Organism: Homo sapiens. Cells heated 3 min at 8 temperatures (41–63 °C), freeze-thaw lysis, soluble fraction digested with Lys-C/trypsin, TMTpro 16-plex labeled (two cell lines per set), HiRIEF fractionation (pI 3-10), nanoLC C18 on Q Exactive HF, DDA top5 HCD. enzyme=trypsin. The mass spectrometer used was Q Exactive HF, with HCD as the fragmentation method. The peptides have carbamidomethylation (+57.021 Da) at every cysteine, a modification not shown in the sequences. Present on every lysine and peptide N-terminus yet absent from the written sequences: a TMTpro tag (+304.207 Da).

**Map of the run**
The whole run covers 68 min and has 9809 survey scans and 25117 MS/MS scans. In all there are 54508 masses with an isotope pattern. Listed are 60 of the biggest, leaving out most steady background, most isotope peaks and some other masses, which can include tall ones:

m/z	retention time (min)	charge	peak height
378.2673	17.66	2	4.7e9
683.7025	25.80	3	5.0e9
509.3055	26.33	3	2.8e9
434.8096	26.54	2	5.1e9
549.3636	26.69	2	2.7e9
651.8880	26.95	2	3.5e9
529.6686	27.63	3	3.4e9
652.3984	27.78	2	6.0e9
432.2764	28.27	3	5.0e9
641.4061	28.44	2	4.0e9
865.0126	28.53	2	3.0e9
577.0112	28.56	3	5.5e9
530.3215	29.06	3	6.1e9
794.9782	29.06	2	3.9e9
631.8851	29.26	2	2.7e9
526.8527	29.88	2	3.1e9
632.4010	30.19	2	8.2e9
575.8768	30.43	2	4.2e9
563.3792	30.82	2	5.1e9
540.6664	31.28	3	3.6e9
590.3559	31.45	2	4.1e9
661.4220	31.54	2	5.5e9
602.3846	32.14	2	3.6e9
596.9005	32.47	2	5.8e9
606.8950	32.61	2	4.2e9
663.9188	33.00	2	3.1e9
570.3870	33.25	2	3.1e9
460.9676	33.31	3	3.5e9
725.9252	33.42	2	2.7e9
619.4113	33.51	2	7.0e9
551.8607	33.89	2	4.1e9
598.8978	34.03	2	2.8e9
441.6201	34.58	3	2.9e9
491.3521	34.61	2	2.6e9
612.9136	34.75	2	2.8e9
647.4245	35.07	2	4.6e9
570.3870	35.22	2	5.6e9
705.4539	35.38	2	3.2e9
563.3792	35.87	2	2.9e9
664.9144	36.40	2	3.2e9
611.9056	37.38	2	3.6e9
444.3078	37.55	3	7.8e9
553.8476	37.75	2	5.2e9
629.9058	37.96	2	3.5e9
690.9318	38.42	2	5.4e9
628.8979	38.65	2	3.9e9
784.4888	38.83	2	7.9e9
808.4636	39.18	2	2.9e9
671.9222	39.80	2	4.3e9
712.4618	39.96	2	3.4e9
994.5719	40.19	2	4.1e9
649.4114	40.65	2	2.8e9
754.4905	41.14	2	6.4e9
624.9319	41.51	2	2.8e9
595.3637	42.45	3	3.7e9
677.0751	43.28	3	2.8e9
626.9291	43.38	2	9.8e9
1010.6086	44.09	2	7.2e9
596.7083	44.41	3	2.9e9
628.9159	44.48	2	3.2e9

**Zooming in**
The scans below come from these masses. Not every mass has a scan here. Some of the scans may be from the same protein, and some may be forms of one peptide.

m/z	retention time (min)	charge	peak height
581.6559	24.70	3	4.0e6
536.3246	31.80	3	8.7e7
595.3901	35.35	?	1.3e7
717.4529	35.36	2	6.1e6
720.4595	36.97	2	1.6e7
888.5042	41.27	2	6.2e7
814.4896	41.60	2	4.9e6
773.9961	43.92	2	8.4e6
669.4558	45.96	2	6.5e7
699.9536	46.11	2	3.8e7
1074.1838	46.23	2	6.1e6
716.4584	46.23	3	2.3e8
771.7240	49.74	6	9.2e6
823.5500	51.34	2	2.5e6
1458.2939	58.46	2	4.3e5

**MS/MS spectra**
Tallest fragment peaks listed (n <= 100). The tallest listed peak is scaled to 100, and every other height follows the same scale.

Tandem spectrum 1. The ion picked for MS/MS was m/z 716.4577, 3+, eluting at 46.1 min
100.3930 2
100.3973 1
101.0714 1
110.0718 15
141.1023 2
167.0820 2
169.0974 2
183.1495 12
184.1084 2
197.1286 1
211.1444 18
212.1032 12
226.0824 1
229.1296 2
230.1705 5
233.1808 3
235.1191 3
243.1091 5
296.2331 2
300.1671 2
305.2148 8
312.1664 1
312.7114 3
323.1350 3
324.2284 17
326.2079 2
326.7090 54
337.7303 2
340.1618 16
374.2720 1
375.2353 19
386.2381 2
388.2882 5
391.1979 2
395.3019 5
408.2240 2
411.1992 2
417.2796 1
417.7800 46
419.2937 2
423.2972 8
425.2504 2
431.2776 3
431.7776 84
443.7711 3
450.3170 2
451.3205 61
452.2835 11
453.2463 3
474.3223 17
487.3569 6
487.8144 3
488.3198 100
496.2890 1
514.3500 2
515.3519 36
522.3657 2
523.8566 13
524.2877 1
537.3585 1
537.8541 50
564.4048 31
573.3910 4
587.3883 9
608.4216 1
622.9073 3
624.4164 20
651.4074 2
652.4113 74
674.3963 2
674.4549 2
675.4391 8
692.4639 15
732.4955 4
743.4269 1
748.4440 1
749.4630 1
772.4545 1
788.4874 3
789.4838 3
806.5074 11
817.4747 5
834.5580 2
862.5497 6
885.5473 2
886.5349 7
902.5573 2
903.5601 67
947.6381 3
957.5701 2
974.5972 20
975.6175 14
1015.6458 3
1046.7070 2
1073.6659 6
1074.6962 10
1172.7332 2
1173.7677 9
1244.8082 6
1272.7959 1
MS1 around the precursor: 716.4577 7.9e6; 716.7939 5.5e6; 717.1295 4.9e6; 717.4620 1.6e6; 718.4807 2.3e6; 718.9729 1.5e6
Ions assigned: 451.3205 = y1 +K, 564.4048 = y2 +L, 692.4639 = y3 +Q, 806.5074 = y4 +N, 903.5601 = y5 +P, 452.2835 = y5 2+, 974.5972 = y6 +A, 1073.6659 = y7 +V, 1172.7332 = y8 +V, 515.3519 = b2 +PL, 652.4113 = b3 +H, 326.7090 = b3 2+, 749.4630 = b4 +P, 375.2353 = b4 2+, 862.5497 = b5 +L, 431.7776 = b5 2+, 488.3198 = b6 2+ +L, 1074.6962 = b7 +V, 537.8541 = b7 2+, 1173.7677 = b8 +V, 587.3883 = b8 2+, 1244.8082 = b9 +A, 622.9073 = b9 2+, 674.4549 = y3-H2O, 675.4391 = y3-NH3, 789.4838 = y4-NH3, 886.5349 = y5-NH3, 443.7711 = y5-NH3 2+, 957.5701 = y6-NH3, 374.2720 = a1, 487.3569 = a2, 624.4164 = a3, 834.5580 = a5, 1046.7070 = a7, 141.1023 = internal-AP-CO, 169.0974 = internal-AP, 183.1495 = internal-PL-CO, 184.1084 = internal-PN-CO, 211.1444 = internal-PL, 212.1032 = internal-PN, 235.1191 = internal-HP, 243.1091 = internal-NQ, 324.2284 = internal-PLL, 340.1618 = internal-PNQ, 411.1992 = internal-APNQ, 423.2972 = internal-PLLV, 453.2463 = internal-PNQL, 522.3657 = internal-PLLVV, 101.0714 = imm(Q), 110.0718 = imm(H), 305.2148 = tag ion
Rank 1: PLHPLLVVAPNQLK (near certain, 99%)

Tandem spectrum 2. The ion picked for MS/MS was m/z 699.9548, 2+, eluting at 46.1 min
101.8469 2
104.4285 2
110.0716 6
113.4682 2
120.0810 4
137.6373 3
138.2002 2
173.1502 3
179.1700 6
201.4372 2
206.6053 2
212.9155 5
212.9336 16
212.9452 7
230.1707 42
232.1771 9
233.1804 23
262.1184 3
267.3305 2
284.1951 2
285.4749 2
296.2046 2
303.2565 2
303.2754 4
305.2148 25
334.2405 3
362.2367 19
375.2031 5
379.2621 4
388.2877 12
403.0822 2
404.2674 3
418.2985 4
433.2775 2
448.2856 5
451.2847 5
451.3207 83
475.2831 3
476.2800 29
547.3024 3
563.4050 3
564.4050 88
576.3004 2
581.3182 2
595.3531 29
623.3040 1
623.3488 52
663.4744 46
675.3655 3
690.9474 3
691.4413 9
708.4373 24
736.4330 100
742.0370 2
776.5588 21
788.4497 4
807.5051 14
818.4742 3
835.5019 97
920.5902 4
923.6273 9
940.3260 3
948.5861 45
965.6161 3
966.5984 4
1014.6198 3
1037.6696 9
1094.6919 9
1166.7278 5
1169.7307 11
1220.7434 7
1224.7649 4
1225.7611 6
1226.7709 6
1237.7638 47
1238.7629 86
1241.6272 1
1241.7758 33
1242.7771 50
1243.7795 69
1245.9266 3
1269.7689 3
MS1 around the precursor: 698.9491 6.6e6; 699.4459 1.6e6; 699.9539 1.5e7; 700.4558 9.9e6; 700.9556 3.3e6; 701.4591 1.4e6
Ions assigned: 451.3207 = y1 +K, 564.4050 = y2 +L, 663.4744 = y3 +V, 776.5588 = y4 +L, 923.6273 = y5 +F, 1037.6696 = y6 +N, 362.2367 = b1 +G, 476.2800 = b2 +N, 623.3488 = b3 +F, 736.4330 = b4 +L, 835.5019 = b5 +V, 948.5861 = b6 +L, 818.4742 = b5-NH3, 334.2405 = a1, 448.2856 = a2, 595.3531 = a3, 708.4373 = a4, 807.5051 = a5, 920.5902 = a6, 690.9474 = p-H2O 2+, 691.4413 = p-NH3 2+, 262.1184 = internal-NF, 375.2031 = internal-NFL, 120.0810 = imm(F), 305.2148 = tag ion
Rank 1: GNFLVLK (near certain, 99%)

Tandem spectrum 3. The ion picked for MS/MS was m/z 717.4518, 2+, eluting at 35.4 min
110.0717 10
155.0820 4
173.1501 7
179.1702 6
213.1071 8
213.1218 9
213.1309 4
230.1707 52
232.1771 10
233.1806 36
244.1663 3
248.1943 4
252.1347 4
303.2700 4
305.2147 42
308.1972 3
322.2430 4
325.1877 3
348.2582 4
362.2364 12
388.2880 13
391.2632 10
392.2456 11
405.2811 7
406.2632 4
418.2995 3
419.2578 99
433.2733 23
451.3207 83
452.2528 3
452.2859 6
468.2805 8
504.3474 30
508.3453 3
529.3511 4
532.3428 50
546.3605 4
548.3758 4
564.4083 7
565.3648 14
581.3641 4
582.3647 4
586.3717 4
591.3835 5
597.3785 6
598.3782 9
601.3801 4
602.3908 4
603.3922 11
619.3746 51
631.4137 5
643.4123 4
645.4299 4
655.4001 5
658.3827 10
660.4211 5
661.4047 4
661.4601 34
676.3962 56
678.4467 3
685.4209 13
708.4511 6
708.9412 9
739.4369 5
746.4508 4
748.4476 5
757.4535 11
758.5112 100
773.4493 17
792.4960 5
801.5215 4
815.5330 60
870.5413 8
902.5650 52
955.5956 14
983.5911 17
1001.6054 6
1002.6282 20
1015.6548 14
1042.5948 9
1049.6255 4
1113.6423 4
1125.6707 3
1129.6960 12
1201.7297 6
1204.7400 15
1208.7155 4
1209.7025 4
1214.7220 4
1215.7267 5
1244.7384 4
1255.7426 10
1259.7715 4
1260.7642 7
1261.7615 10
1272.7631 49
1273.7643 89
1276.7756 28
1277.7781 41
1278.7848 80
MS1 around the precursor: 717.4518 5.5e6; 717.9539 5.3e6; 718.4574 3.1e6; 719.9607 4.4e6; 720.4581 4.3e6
Ions assigned: 451.3207 = y1 +K, 564.4083 = y2 +L, 661.4601 = y3 +P, 758.5112 = y4 +P, 815.5330 = y5 +G, 902.5650 = y6 +S, 1015.6548 = y7 +I, 419.2578 = b1 +N, 532.3428 = b2 +I, 619.3746 = b3 +S, 676.3962 = b4 +G, 773.4493 = b5 +P, 983.5911 = b7 +PL, 658.3827 = b4-H2O, 391.2632 = a1, 504.3474 = a2, 591.3835 = a3, 955.5956 = a7, 708.4511 = p-H2O 2+, 708.9412 = p-NH3 2+, 155.0820 = internal-GP, 252.1347 = internal-GPP, 308.1972 = internal-PPL, 305.2147 = tag ion
Rank 1: NISGPPLK (near certain, 99%)

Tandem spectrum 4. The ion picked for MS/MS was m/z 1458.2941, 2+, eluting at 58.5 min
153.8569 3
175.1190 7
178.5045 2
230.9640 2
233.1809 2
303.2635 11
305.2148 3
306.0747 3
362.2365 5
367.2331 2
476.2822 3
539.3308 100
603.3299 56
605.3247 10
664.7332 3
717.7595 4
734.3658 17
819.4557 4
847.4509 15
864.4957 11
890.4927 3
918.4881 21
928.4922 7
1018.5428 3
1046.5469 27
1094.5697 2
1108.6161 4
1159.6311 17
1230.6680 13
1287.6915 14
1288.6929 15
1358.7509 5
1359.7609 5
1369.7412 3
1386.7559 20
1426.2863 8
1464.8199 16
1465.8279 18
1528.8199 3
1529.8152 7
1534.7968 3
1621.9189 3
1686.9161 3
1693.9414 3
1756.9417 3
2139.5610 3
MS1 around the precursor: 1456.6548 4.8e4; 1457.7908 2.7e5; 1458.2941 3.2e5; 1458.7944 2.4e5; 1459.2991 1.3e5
Ions assigned: 175.1190 = y1 +R, 603.3299 = y5, 928.4922 = y8 +PLD, 1528.8199 = y14, 362.2365 = b1 +G, 476.2822 = b3 +GG, 605.3247 = b4 +E, 734.3658 = b5 +E, 847.4509 = b6 +L, 918.4881 = b7 +A, 1046.5469 = b8 +Q, 1159.6311 = b9 +L, 1230.6680 = b10 +A, 1287.6915 = b11 +G, 1386.7559 = b12 +V, 539.3308 = y5-CH4SO, 864.4957 = y8-CH4SO, 1464.8199 = y14-CH4SO, 1369.7412 = b12-NH3, 819.4557 = a6, 890.4927 = a7, 305.2148 = tag ion, 1288.6929 = b11 iso1, 1465.8279 = y14-CH4SO iso1, 1529.8152 = y14 iso1
Rank 1: GGGEELAQLAGVPFLGSVPLDPALM[+15.9949]R with an M+1 precursor (near certain, 99%)

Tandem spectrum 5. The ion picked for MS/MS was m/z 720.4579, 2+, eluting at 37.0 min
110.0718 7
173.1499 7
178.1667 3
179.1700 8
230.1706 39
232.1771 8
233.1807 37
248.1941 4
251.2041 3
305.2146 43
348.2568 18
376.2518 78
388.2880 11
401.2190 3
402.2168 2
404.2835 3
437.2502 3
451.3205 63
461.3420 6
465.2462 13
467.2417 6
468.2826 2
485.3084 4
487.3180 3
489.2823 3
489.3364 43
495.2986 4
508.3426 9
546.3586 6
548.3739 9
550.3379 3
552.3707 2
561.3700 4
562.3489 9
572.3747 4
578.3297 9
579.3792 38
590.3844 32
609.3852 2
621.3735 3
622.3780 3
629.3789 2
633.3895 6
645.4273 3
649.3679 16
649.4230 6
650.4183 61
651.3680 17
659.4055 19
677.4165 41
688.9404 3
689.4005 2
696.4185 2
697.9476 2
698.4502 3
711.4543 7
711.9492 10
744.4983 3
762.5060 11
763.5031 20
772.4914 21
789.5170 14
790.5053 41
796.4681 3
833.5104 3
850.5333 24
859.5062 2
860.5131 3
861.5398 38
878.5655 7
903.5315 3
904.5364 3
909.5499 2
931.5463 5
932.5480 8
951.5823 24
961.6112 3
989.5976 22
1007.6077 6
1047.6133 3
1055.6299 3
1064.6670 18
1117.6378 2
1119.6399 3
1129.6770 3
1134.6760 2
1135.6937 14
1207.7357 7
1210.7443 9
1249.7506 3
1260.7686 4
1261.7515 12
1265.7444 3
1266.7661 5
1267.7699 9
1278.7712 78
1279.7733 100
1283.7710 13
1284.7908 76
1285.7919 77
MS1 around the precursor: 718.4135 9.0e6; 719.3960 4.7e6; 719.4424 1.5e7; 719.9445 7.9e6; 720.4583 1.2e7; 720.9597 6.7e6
Ions assigned: 451.3205 = y1 +K, 579.3792 = y2 +Q, 650.4183 = y3 +A, 763.5031 = y4 +I, 850.5333 = y5 +S, 951.5823 = y6 +T, 1064.6670 = y7 +L, 376.2518 = b1 +A, 489.3364 = b2 +L, 590.3844 = b3 +T, 677.4165 = b4 +S, 790.5053 = b5 +I, 861.5398 = b6 +A, 989.5976 = b7 +Q, 561.3700 = y2-H2O, 562.3489 = y2-NH3, 633.3895 = y3-NH3, 833.5104 = y5-NH3, 572.3747 = b3-H2O, 659.4055 = b4-H2O, 772.4914 = b5-H2O, 348.2568 = a1, 461.3420 = a2, 649.4230 = a4, 762.5060 = a5, 711.4543 = p-H2O 2+, 711.9492 = p-NH3 2+, 305.2146 = tag ion
Rank 1: ALTSIAQK (near certain, 99%)

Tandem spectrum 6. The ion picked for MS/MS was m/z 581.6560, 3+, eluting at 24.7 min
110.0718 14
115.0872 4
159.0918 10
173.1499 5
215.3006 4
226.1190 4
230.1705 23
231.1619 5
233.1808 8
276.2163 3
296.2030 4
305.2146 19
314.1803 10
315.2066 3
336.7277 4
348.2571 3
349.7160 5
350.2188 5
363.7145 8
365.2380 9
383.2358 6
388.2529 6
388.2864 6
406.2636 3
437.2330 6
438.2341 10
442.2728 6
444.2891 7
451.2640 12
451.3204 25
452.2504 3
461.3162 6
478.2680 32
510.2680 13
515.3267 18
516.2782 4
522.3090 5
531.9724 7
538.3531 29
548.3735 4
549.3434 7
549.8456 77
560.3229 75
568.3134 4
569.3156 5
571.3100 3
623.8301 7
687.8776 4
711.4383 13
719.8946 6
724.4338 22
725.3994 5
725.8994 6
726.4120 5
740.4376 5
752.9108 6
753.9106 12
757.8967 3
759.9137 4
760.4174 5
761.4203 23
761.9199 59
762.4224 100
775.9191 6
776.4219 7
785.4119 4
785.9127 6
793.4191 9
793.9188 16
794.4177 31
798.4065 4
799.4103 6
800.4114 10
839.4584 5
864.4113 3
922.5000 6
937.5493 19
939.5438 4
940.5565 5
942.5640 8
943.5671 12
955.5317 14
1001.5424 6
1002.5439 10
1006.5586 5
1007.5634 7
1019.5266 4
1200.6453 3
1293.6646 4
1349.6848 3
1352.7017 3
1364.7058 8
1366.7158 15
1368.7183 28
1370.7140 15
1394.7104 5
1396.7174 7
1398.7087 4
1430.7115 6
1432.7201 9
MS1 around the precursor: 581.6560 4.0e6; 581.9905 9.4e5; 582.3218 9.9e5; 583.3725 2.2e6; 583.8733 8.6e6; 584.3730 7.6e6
Ions assigned: 451.3204 = y1 +K, 538.3531 = y2 +S, 724.4338 = y3 +W, 839.4584 = y4 +D, 461.3162 = b1 +R, 231.1619 = b1 2+, 315.2066 = b3 2+ +AP, 1019.5266 = b6 +QM[+15.9949]D, 510.2680 = b6 2+, 922.5000 = y5-CH4SO, 515.3267 = b2-NH3, 740.4376 = b4-NH3, 955.5317 = b6-CH4SO, 560.3229 = p-CH4SO 3+, 159.0918 = imm(W), 305.2146 = tag ion
Rank 1: RAPQM[+15.9949]DWSK (very likely, 90%)

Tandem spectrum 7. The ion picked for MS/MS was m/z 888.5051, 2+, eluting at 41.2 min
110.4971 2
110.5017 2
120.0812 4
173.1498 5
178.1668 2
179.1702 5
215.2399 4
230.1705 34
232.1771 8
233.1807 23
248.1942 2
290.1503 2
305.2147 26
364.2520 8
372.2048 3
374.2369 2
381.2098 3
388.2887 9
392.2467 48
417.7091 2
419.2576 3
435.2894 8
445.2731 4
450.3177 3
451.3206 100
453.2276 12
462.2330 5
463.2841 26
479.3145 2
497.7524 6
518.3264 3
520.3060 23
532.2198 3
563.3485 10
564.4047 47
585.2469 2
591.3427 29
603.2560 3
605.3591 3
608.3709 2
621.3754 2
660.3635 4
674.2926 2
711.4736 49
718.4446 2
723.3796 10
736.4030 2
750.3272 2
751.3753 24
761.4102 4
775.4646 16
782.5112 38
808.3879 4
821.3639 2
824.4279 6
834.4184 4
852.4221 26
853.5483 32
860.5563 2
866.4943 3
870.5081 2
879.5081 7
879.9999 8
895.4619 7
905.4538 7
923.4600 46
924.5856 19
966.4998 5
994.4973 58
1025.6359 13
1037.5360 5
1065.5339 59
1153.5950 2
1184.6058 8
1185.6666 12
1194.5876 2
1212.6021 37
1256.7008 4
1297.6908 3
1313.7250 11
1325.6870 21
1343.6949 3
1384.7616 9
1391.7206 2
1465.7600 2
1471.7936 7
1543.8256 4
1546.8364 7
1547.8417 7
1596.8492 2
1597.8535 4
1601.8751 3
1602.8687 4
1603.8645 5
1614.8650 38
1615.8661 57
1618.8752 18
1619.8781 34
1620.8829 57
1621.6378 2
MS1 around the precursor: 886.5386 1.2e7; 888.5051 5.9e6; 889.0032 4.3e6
Ions assigned: 451.3206 = y1 +K, 564.4047 = y2 +L, 711.4736 = y3 +F, 782.5112 = y4 +A, 853.5483 = y5 +A, 924.5856 = y6 +A, 1025.6359 = y7 +T, 1185.6666 = y8 +C, 1256.7008 = y9 +A, 1313.7250 = y10 +G, 1384.7616 = y11 +A, 392.2467 = b1 +S, 463.2841 = b2 +A, 520.3060 = b3 +G, 591.3427 = b4 +A, 751.3753 = b5 +C, 852.4221 = b6 +T, 923.4600 = b7 +A, 994.4973 = b8 +A, 1065.5339 = b9 +A, 1212.6021 = b10 +F, 1325.6870 = b11 +L, 445.2731 = b2-H2O, 834.4184 = b6-H2O, 905.4538 = b7-H2O, 1194.5876 = b10-H2O, 364.2520 = a1, 435.2894 = a2, 563.3485 = a4, 723.3796 = a5, 824.4279 = a6, 895.4619 = a7, 966.4998 = a8, 1037.5360 = a9, 1184.6058 = a10, 1297.6908 = a11, 290.1503 = internal-AAF, 120.0812 = imm(F), 305.2147 = tag ion
Rank 1: SAGACTAAAFLK (near certain, 99%)

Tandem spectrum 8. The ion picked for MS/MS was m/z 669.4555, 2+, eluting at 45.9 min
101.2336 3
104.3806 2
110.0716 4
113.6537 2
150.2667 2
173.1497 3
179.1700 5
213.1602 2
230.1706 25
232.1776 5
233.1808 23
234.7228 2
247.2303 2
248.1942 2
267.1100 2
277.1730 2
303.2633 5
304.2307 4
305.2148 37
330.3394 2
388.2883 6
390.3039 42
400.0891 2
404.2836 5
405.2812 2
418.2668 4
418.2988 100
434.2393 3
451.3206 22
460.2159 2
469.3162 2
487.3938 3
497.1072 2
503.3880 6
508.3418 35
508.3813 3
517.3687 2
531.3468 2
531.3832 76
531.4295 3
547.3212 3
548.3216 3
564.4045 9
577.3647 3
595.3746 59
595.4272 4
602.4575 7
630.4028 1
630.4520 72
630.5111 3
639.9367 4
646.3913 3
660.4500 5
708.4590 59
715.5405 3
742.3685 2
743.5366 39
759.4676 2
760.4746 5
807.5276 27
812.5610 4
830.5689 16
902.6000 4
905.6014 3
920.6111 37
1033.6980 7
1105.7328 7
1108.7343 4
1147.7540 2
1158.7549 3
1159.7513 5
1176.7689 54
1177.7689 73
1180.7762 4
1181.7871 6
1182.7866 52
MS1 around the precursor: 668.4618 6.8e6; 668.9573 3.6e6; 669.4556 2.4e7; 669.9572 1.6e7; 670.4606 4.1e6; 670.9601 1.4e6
Ions assigned: 451.3206 = y1 +K, 508.3418 = y2 +G, 595.3746 = y3 +S, 708.4590 = y4 +L, 807.5276 = y5 +V, 920.6111 = y6 +L, 418.2988 = b1 +I, 531.3832 = b2 +L, 630.4520 = b3 +V, 743.5366 = b4 +L, 830.5689 = b5 +S, 577.3647 = y3-H2O, 902.6000 = y6-H2O, 812.5610 = b5-H2O, 390.3039 = a1, 503.3880 = a2, 602.4575 = a3, 715.5405 = a4, 660.4500 = p-H2O 2+, 213.1602 = internal-LV, 305.2148 = tag ion
Rank 1: ILVLSGK (near certain, 98%)

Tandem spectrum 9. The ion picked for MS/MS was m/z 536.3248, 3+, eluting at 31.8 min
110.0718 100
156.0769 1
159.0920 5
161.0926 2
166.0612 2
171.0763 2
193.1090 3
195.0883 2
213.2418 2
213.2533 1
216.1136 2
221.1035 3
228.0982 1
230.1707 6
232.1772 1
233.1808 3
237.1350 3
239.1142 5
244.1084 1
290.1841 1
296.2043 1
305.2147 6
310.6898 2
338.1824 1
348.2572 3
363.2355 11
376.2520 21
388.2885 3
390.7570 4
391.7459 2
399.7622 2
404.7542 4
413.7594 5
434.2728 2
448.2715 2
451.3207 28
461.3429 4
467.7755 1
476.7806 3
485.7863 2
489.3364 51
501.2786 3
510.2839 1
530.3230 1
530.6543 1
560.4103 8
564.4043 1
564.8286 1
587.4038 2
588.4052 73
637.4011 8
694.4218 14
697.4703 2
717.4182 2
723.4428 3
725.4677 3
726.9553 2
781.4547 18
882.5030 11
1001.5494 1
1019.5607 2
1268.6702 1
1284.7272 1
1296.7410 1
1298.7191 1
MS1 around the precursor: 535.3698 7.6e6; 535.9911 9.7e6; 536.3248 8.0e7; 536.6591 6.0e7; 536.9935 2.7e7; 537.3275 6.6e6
Ions assigned: 451.3207 = y1 +K, 637.4011 = y2 +W, 694.4218 = y3 +G, 781.4547 = y4 +S, 882.5030 = y5 +T, 1019.5607 = y6 +H, 510.2839 = y6 2+, 376.2520 = b1 +A, 489.3364 = b2 +L, 588.4052 = b3 +V, 725.4677 = b4 +H, 363.2355 = b4 2+, 413.7594 = b5 2+ +T, 485.7863 = b7 2+ +SG, 310.6898 = y2-NH3 2+, 1001.5494 = y6-H2O, 501.2786 = y6-H2O 2+, 404.7542 = b5-H2O 2+, 448.2715 = b6-H2O 2+, 476.7806 = b7-H2O 2+, 348.2572 = a1, 461.3429 = a2, 560.4103 = a3, 697.4703 = a4, 530.3230 = p-H2O 3+, 530.6543 = p-NH3 3+, 216.1136 = internal-GW-CO, 221.1035 = internal-HT-H2O, 237.1350 = internal-VH, 239.1142 = internal-HT, 244.1084 = internal-GW, 338.1824 = internal-VHT, 110.0718 = imm(H), 159.0920 = imm(W), 305.2147 = tag ion
Rank 1: ALVHTSGWK (near certain, 99%)

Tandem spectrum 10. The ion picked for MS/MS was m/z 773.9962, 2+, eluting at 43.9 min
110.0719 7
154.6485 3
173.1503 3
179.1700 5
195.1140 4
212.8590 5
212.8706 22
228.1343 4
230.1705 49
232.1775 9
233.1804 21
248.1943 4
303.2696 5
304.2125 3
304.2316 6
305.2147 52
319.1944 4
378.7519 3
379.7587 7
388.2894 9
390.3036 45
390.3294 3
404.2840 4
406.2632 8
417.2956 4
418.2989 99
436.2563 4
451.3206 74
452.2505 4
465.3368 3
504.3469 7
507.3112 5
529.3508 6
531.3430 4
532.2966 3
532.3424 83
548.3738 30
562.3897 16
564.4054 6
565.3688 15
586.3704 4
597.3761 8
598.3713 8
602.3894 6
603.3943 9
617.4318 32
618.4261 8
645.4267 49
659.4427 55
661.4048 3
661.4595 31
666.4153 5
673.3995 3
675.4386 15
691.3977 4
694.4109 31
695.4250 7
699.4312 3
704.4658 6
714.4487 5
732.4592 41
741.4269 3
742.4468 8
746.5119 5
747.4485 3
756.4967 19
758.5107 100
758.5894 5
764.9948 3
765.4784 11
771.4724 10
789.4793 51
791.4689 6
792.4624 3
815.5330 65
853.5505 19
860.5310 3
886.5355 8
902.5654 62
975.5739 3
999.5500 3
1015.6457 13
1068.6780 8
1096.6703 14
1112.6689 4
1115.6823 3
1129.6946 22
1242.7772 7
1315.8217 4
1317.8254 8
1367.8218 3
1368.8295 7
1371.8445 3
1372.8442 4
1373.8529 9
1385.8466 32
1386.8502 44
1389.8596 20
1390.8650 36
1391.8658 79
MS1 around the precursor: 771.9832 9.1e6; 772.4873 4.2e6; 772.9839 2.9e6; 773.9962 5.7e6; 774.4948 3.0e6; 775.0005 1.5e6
Compared with scan 3, this peptide measures about 113.09 Da heavier. Recurring here: that scan's y1, y2, y3, y4, y5, y6 and y7. Moved by the same mass: scan 3's b1 to 532.3424 (b2 here), b2 to 645.4267 (b3 here), b3 to 732.4592 (b4 here), b4 to 789.4793 (b5 here), b5 to 886.5355 (b6 here).
Ions assigned: 451.3206 = y1 +K, 564.4054 = y2 +L, 661.4595 = y3 +P, 758.5107 = y4 +P, 379.7587 = y4 2+, 815.5330 = y5 +G, 902.5654 = y6 +S, 1015.6457 = y7 +I, 1129.6946 = y8 +N, 418.2989 = b1 +L, 532.3424 = b2 +N, 645.4267 = b3 +I, 732.4592 = b4 +S, 789.4793 = b5 +G, 886.5355 = b6 +P, 1096.6703 = b8 +PL, 1112.6689 = y8-NH3, 714.4487 = b4-H2O, 771.4724 = b5-H2O, 390.3036 = a1, 504.3469 = a2, 617.4318 = a3, 704.4658 = a4, 1068.6780 = a8, 764.9948 = p-H2O 2+, 765.4784 = p-NH3 2+, 195.1140 = internal-PP, 228.1343 = internal-NI, 305.2147 = tag ion
Rank 1: LNISGPPLK (near certain, 99%)

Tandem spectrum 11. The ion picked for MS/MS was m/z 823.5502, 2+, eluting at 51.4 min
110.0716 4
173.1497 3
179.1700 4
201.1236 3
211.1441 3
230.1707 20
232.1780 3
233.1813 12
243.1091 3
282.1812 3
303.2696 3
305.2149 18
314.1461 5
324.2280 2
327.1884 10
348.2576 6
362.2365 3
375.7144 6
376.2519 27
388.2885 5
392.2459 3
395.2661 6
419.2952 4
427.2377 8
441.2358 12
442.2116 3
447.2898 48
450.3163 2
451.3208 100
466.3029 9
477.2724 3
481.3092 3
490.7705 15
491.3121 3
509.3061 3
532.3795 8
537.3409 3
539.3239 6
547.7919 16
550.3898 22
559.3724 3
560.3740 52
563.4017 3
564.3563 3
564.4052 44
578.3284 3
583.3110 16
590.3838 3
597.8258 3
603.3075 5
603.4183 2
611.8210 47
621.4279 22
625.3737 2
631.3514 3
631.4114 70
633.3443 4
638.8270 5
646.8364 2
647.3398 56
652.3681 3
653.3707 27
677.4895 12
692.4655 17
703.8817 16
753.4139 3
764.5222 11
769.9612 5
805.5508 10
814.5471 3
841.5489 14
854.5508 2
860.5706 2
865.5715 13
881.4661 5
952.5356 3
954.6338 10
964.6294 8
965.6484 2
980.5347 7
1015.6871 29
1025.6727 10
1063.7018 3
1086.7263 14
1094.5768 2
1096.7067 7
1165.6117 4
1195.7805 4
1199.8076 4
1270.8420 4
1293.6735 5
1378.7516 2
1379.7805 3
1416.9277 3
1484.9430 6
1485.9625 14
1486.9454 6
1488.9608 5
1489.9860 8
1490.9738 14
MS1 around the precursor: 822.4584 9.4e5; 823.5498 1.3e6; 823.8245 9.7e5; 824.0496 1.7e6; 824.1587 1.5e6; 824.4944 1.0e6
Ions assigned: 451.3208 = y1 +K, 550.3898 = y2 +V, 621.4279 = y3 +A, 692.4655 = y4 +A, 805.5508 = y5 +I, 1015.6871 = y7 +PI, 1086.7263 = y8 +A, 1199.8076 = y9 +I, 1270.8420 = y10 +A, 376.2519 = b1 +A, 447.2898 = b2 +A, 560.3740 = b3 +I, 631.4114 = b4 +A, 841.5489 = b6 +PI, 954.6338 = b7 +I, 1025.6727 = b8 +A, 1096.7067 = b9 +A, 1195.7805 = b10 +V, 603.4183 = y3-H2O, 348.2576 = a1, 419.2952 = a2, 532.3795 = a3, 814.5471 = p-H2O 2+, 211.1441 = internal-PI, 282.1812 = internal-IAP, 324.2280 = internal-PII, 395.2661 = internal-IAPI, 466.3029 = internal-PIIAA, 305.2149 = tag ion
Rank 1: AAIAPIIAAVK (near certain, 99%)

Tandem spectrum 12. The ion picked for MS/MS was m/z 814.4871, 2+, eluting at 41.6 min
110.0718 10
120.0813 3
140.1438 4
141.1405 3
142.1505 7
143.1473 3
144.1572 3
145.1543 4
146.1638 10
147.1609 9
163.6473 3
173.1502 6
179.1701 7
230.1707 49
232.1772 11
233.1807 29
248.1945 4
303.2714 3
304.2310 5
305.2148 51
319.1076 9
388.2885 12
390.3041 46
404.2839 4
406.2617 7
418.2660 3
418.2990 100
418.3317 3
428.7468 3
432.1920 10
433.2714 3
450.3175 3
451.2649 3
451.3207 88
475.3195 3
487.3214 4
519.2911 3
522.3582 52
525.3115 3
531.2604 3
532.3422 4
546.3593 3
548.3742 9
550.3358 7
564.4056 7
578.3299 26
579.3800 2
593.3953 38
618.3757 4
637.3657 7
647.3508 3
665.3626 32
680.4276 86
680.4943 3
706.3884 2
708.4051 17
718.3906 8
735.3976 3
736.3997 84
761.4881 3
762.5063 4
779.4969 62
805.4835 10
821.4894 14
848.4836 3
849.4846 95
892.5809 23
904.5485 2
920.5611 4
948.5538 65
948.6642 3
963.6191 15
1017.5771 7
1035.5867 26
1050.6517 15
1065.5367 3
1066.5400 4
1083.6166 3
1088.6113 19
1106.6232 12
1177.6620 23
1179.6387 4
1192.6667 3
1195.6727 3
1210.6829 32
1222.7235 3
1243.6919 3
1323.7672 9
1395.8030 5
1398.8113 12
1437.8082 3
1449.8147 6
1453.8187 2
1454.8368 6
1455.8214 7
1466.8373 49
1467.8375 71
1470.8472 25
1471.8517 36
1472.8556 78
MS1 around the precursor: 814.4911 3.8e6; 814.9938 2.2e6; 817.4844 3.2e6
Ions assigned: 451.3207 = y1 +K, 522.3582 = y2 +A, 593.3953 = y3 +A, 680.4276 = y4 +S, 779.4969 = y5 +V, 892.5809 = y6 +I, 963.6191 = y7 +A, 1050.6517 = y8 +S, 1210.6829 = y9 +C, 418.2990 = b1 +I, 578.3299 = b2 +C, 665.3626 = b3 +S, 736.3997 = b4 +A, 849.4846 = b5 +I, 948.5538 = b6 +V, 1035.5867 = b7 +S, 1106.6232 = b8 +A, 1177.6620 = b9 +A, 761.4881 = y5-H2O, 1192.6667 = y9-H2O, 647.3508 = b3-H2O, 718.3906 = b4-H2O, 1017.5771 = b7-H2O, 1088.6113 = b8-H2O, 390.3041 = a1, 550.3358 = a2, 637.3657 = a3, 708.4051 = a4, 821.4894 = a5, 920.5611 = a6, 805.4835 = p-H2O 2+, 319.1076 = internal-CSA, 432.1920 = internal-CSAI, 305.2148 = tag ion
Rank 1: ICSAIVSAAK (near certain, 99%)

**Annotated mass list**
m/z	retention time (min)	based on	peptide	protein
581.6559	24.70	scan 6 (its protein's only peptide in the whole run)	RAPQM[+15.9949]DWSK	NHERF1 (rests on one peptide)
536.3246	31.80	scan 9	ALVHTSGWK	ELAC2
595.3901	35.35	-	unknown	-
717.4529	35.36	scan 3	NISGPPLK	LAP3
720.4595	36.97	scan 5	ALTSIAQK	NUBP2
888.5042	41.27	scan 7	SAGACTAAAFLK	LAP3
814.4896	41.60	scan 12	ICSAIVSAAK	LAP3
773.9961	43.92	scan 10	LNISGPPLK	LAP3
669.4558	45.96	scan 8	ILVLSGK	NUBP2 (or a close relative)
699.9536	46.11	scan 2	GNFLVLK	ELAC2
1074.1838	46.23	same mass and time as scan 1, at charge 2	PLHPLLVVAPNQLK	ELAC2
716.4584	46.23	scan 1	PLHPLLVVAPNQLK	ELAC2
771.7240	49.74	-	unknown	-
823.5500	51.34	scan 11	AAIAPIIAAVK	ELAC2
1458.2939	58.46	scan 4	GGGEELAQLAGVPFLGSVPLDPALM[+15.9949]R with an M+1 precursor	NUBP2

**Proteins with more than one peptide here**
- Scans 1, 2, 9 and 11: 4 peptides of Zinc phosphodiesterase ELAC protein 2 (ELAC2, Q9BQ52). These scans cover residues 252-258, 269-279, 572-585 and 652-660 of its 826 residues.
- Scans 3, 7, 10 and 12: 4 peptides of Cytosol aminopeptidase (LAP3, P28838). These scans cover residues 71-79, 312-321 and 458-469 of its 519 residues.
- Scans 4, 5 and 8: 3 peptides of Cytosolic Fe-S cluster assembly factor NUBP2 (NUBP2, Q9Y5Y2). These scans cover residues 17-23, 209-234 and 254-261 of its 271 residues. 1 of the peptides could also come from a close relative.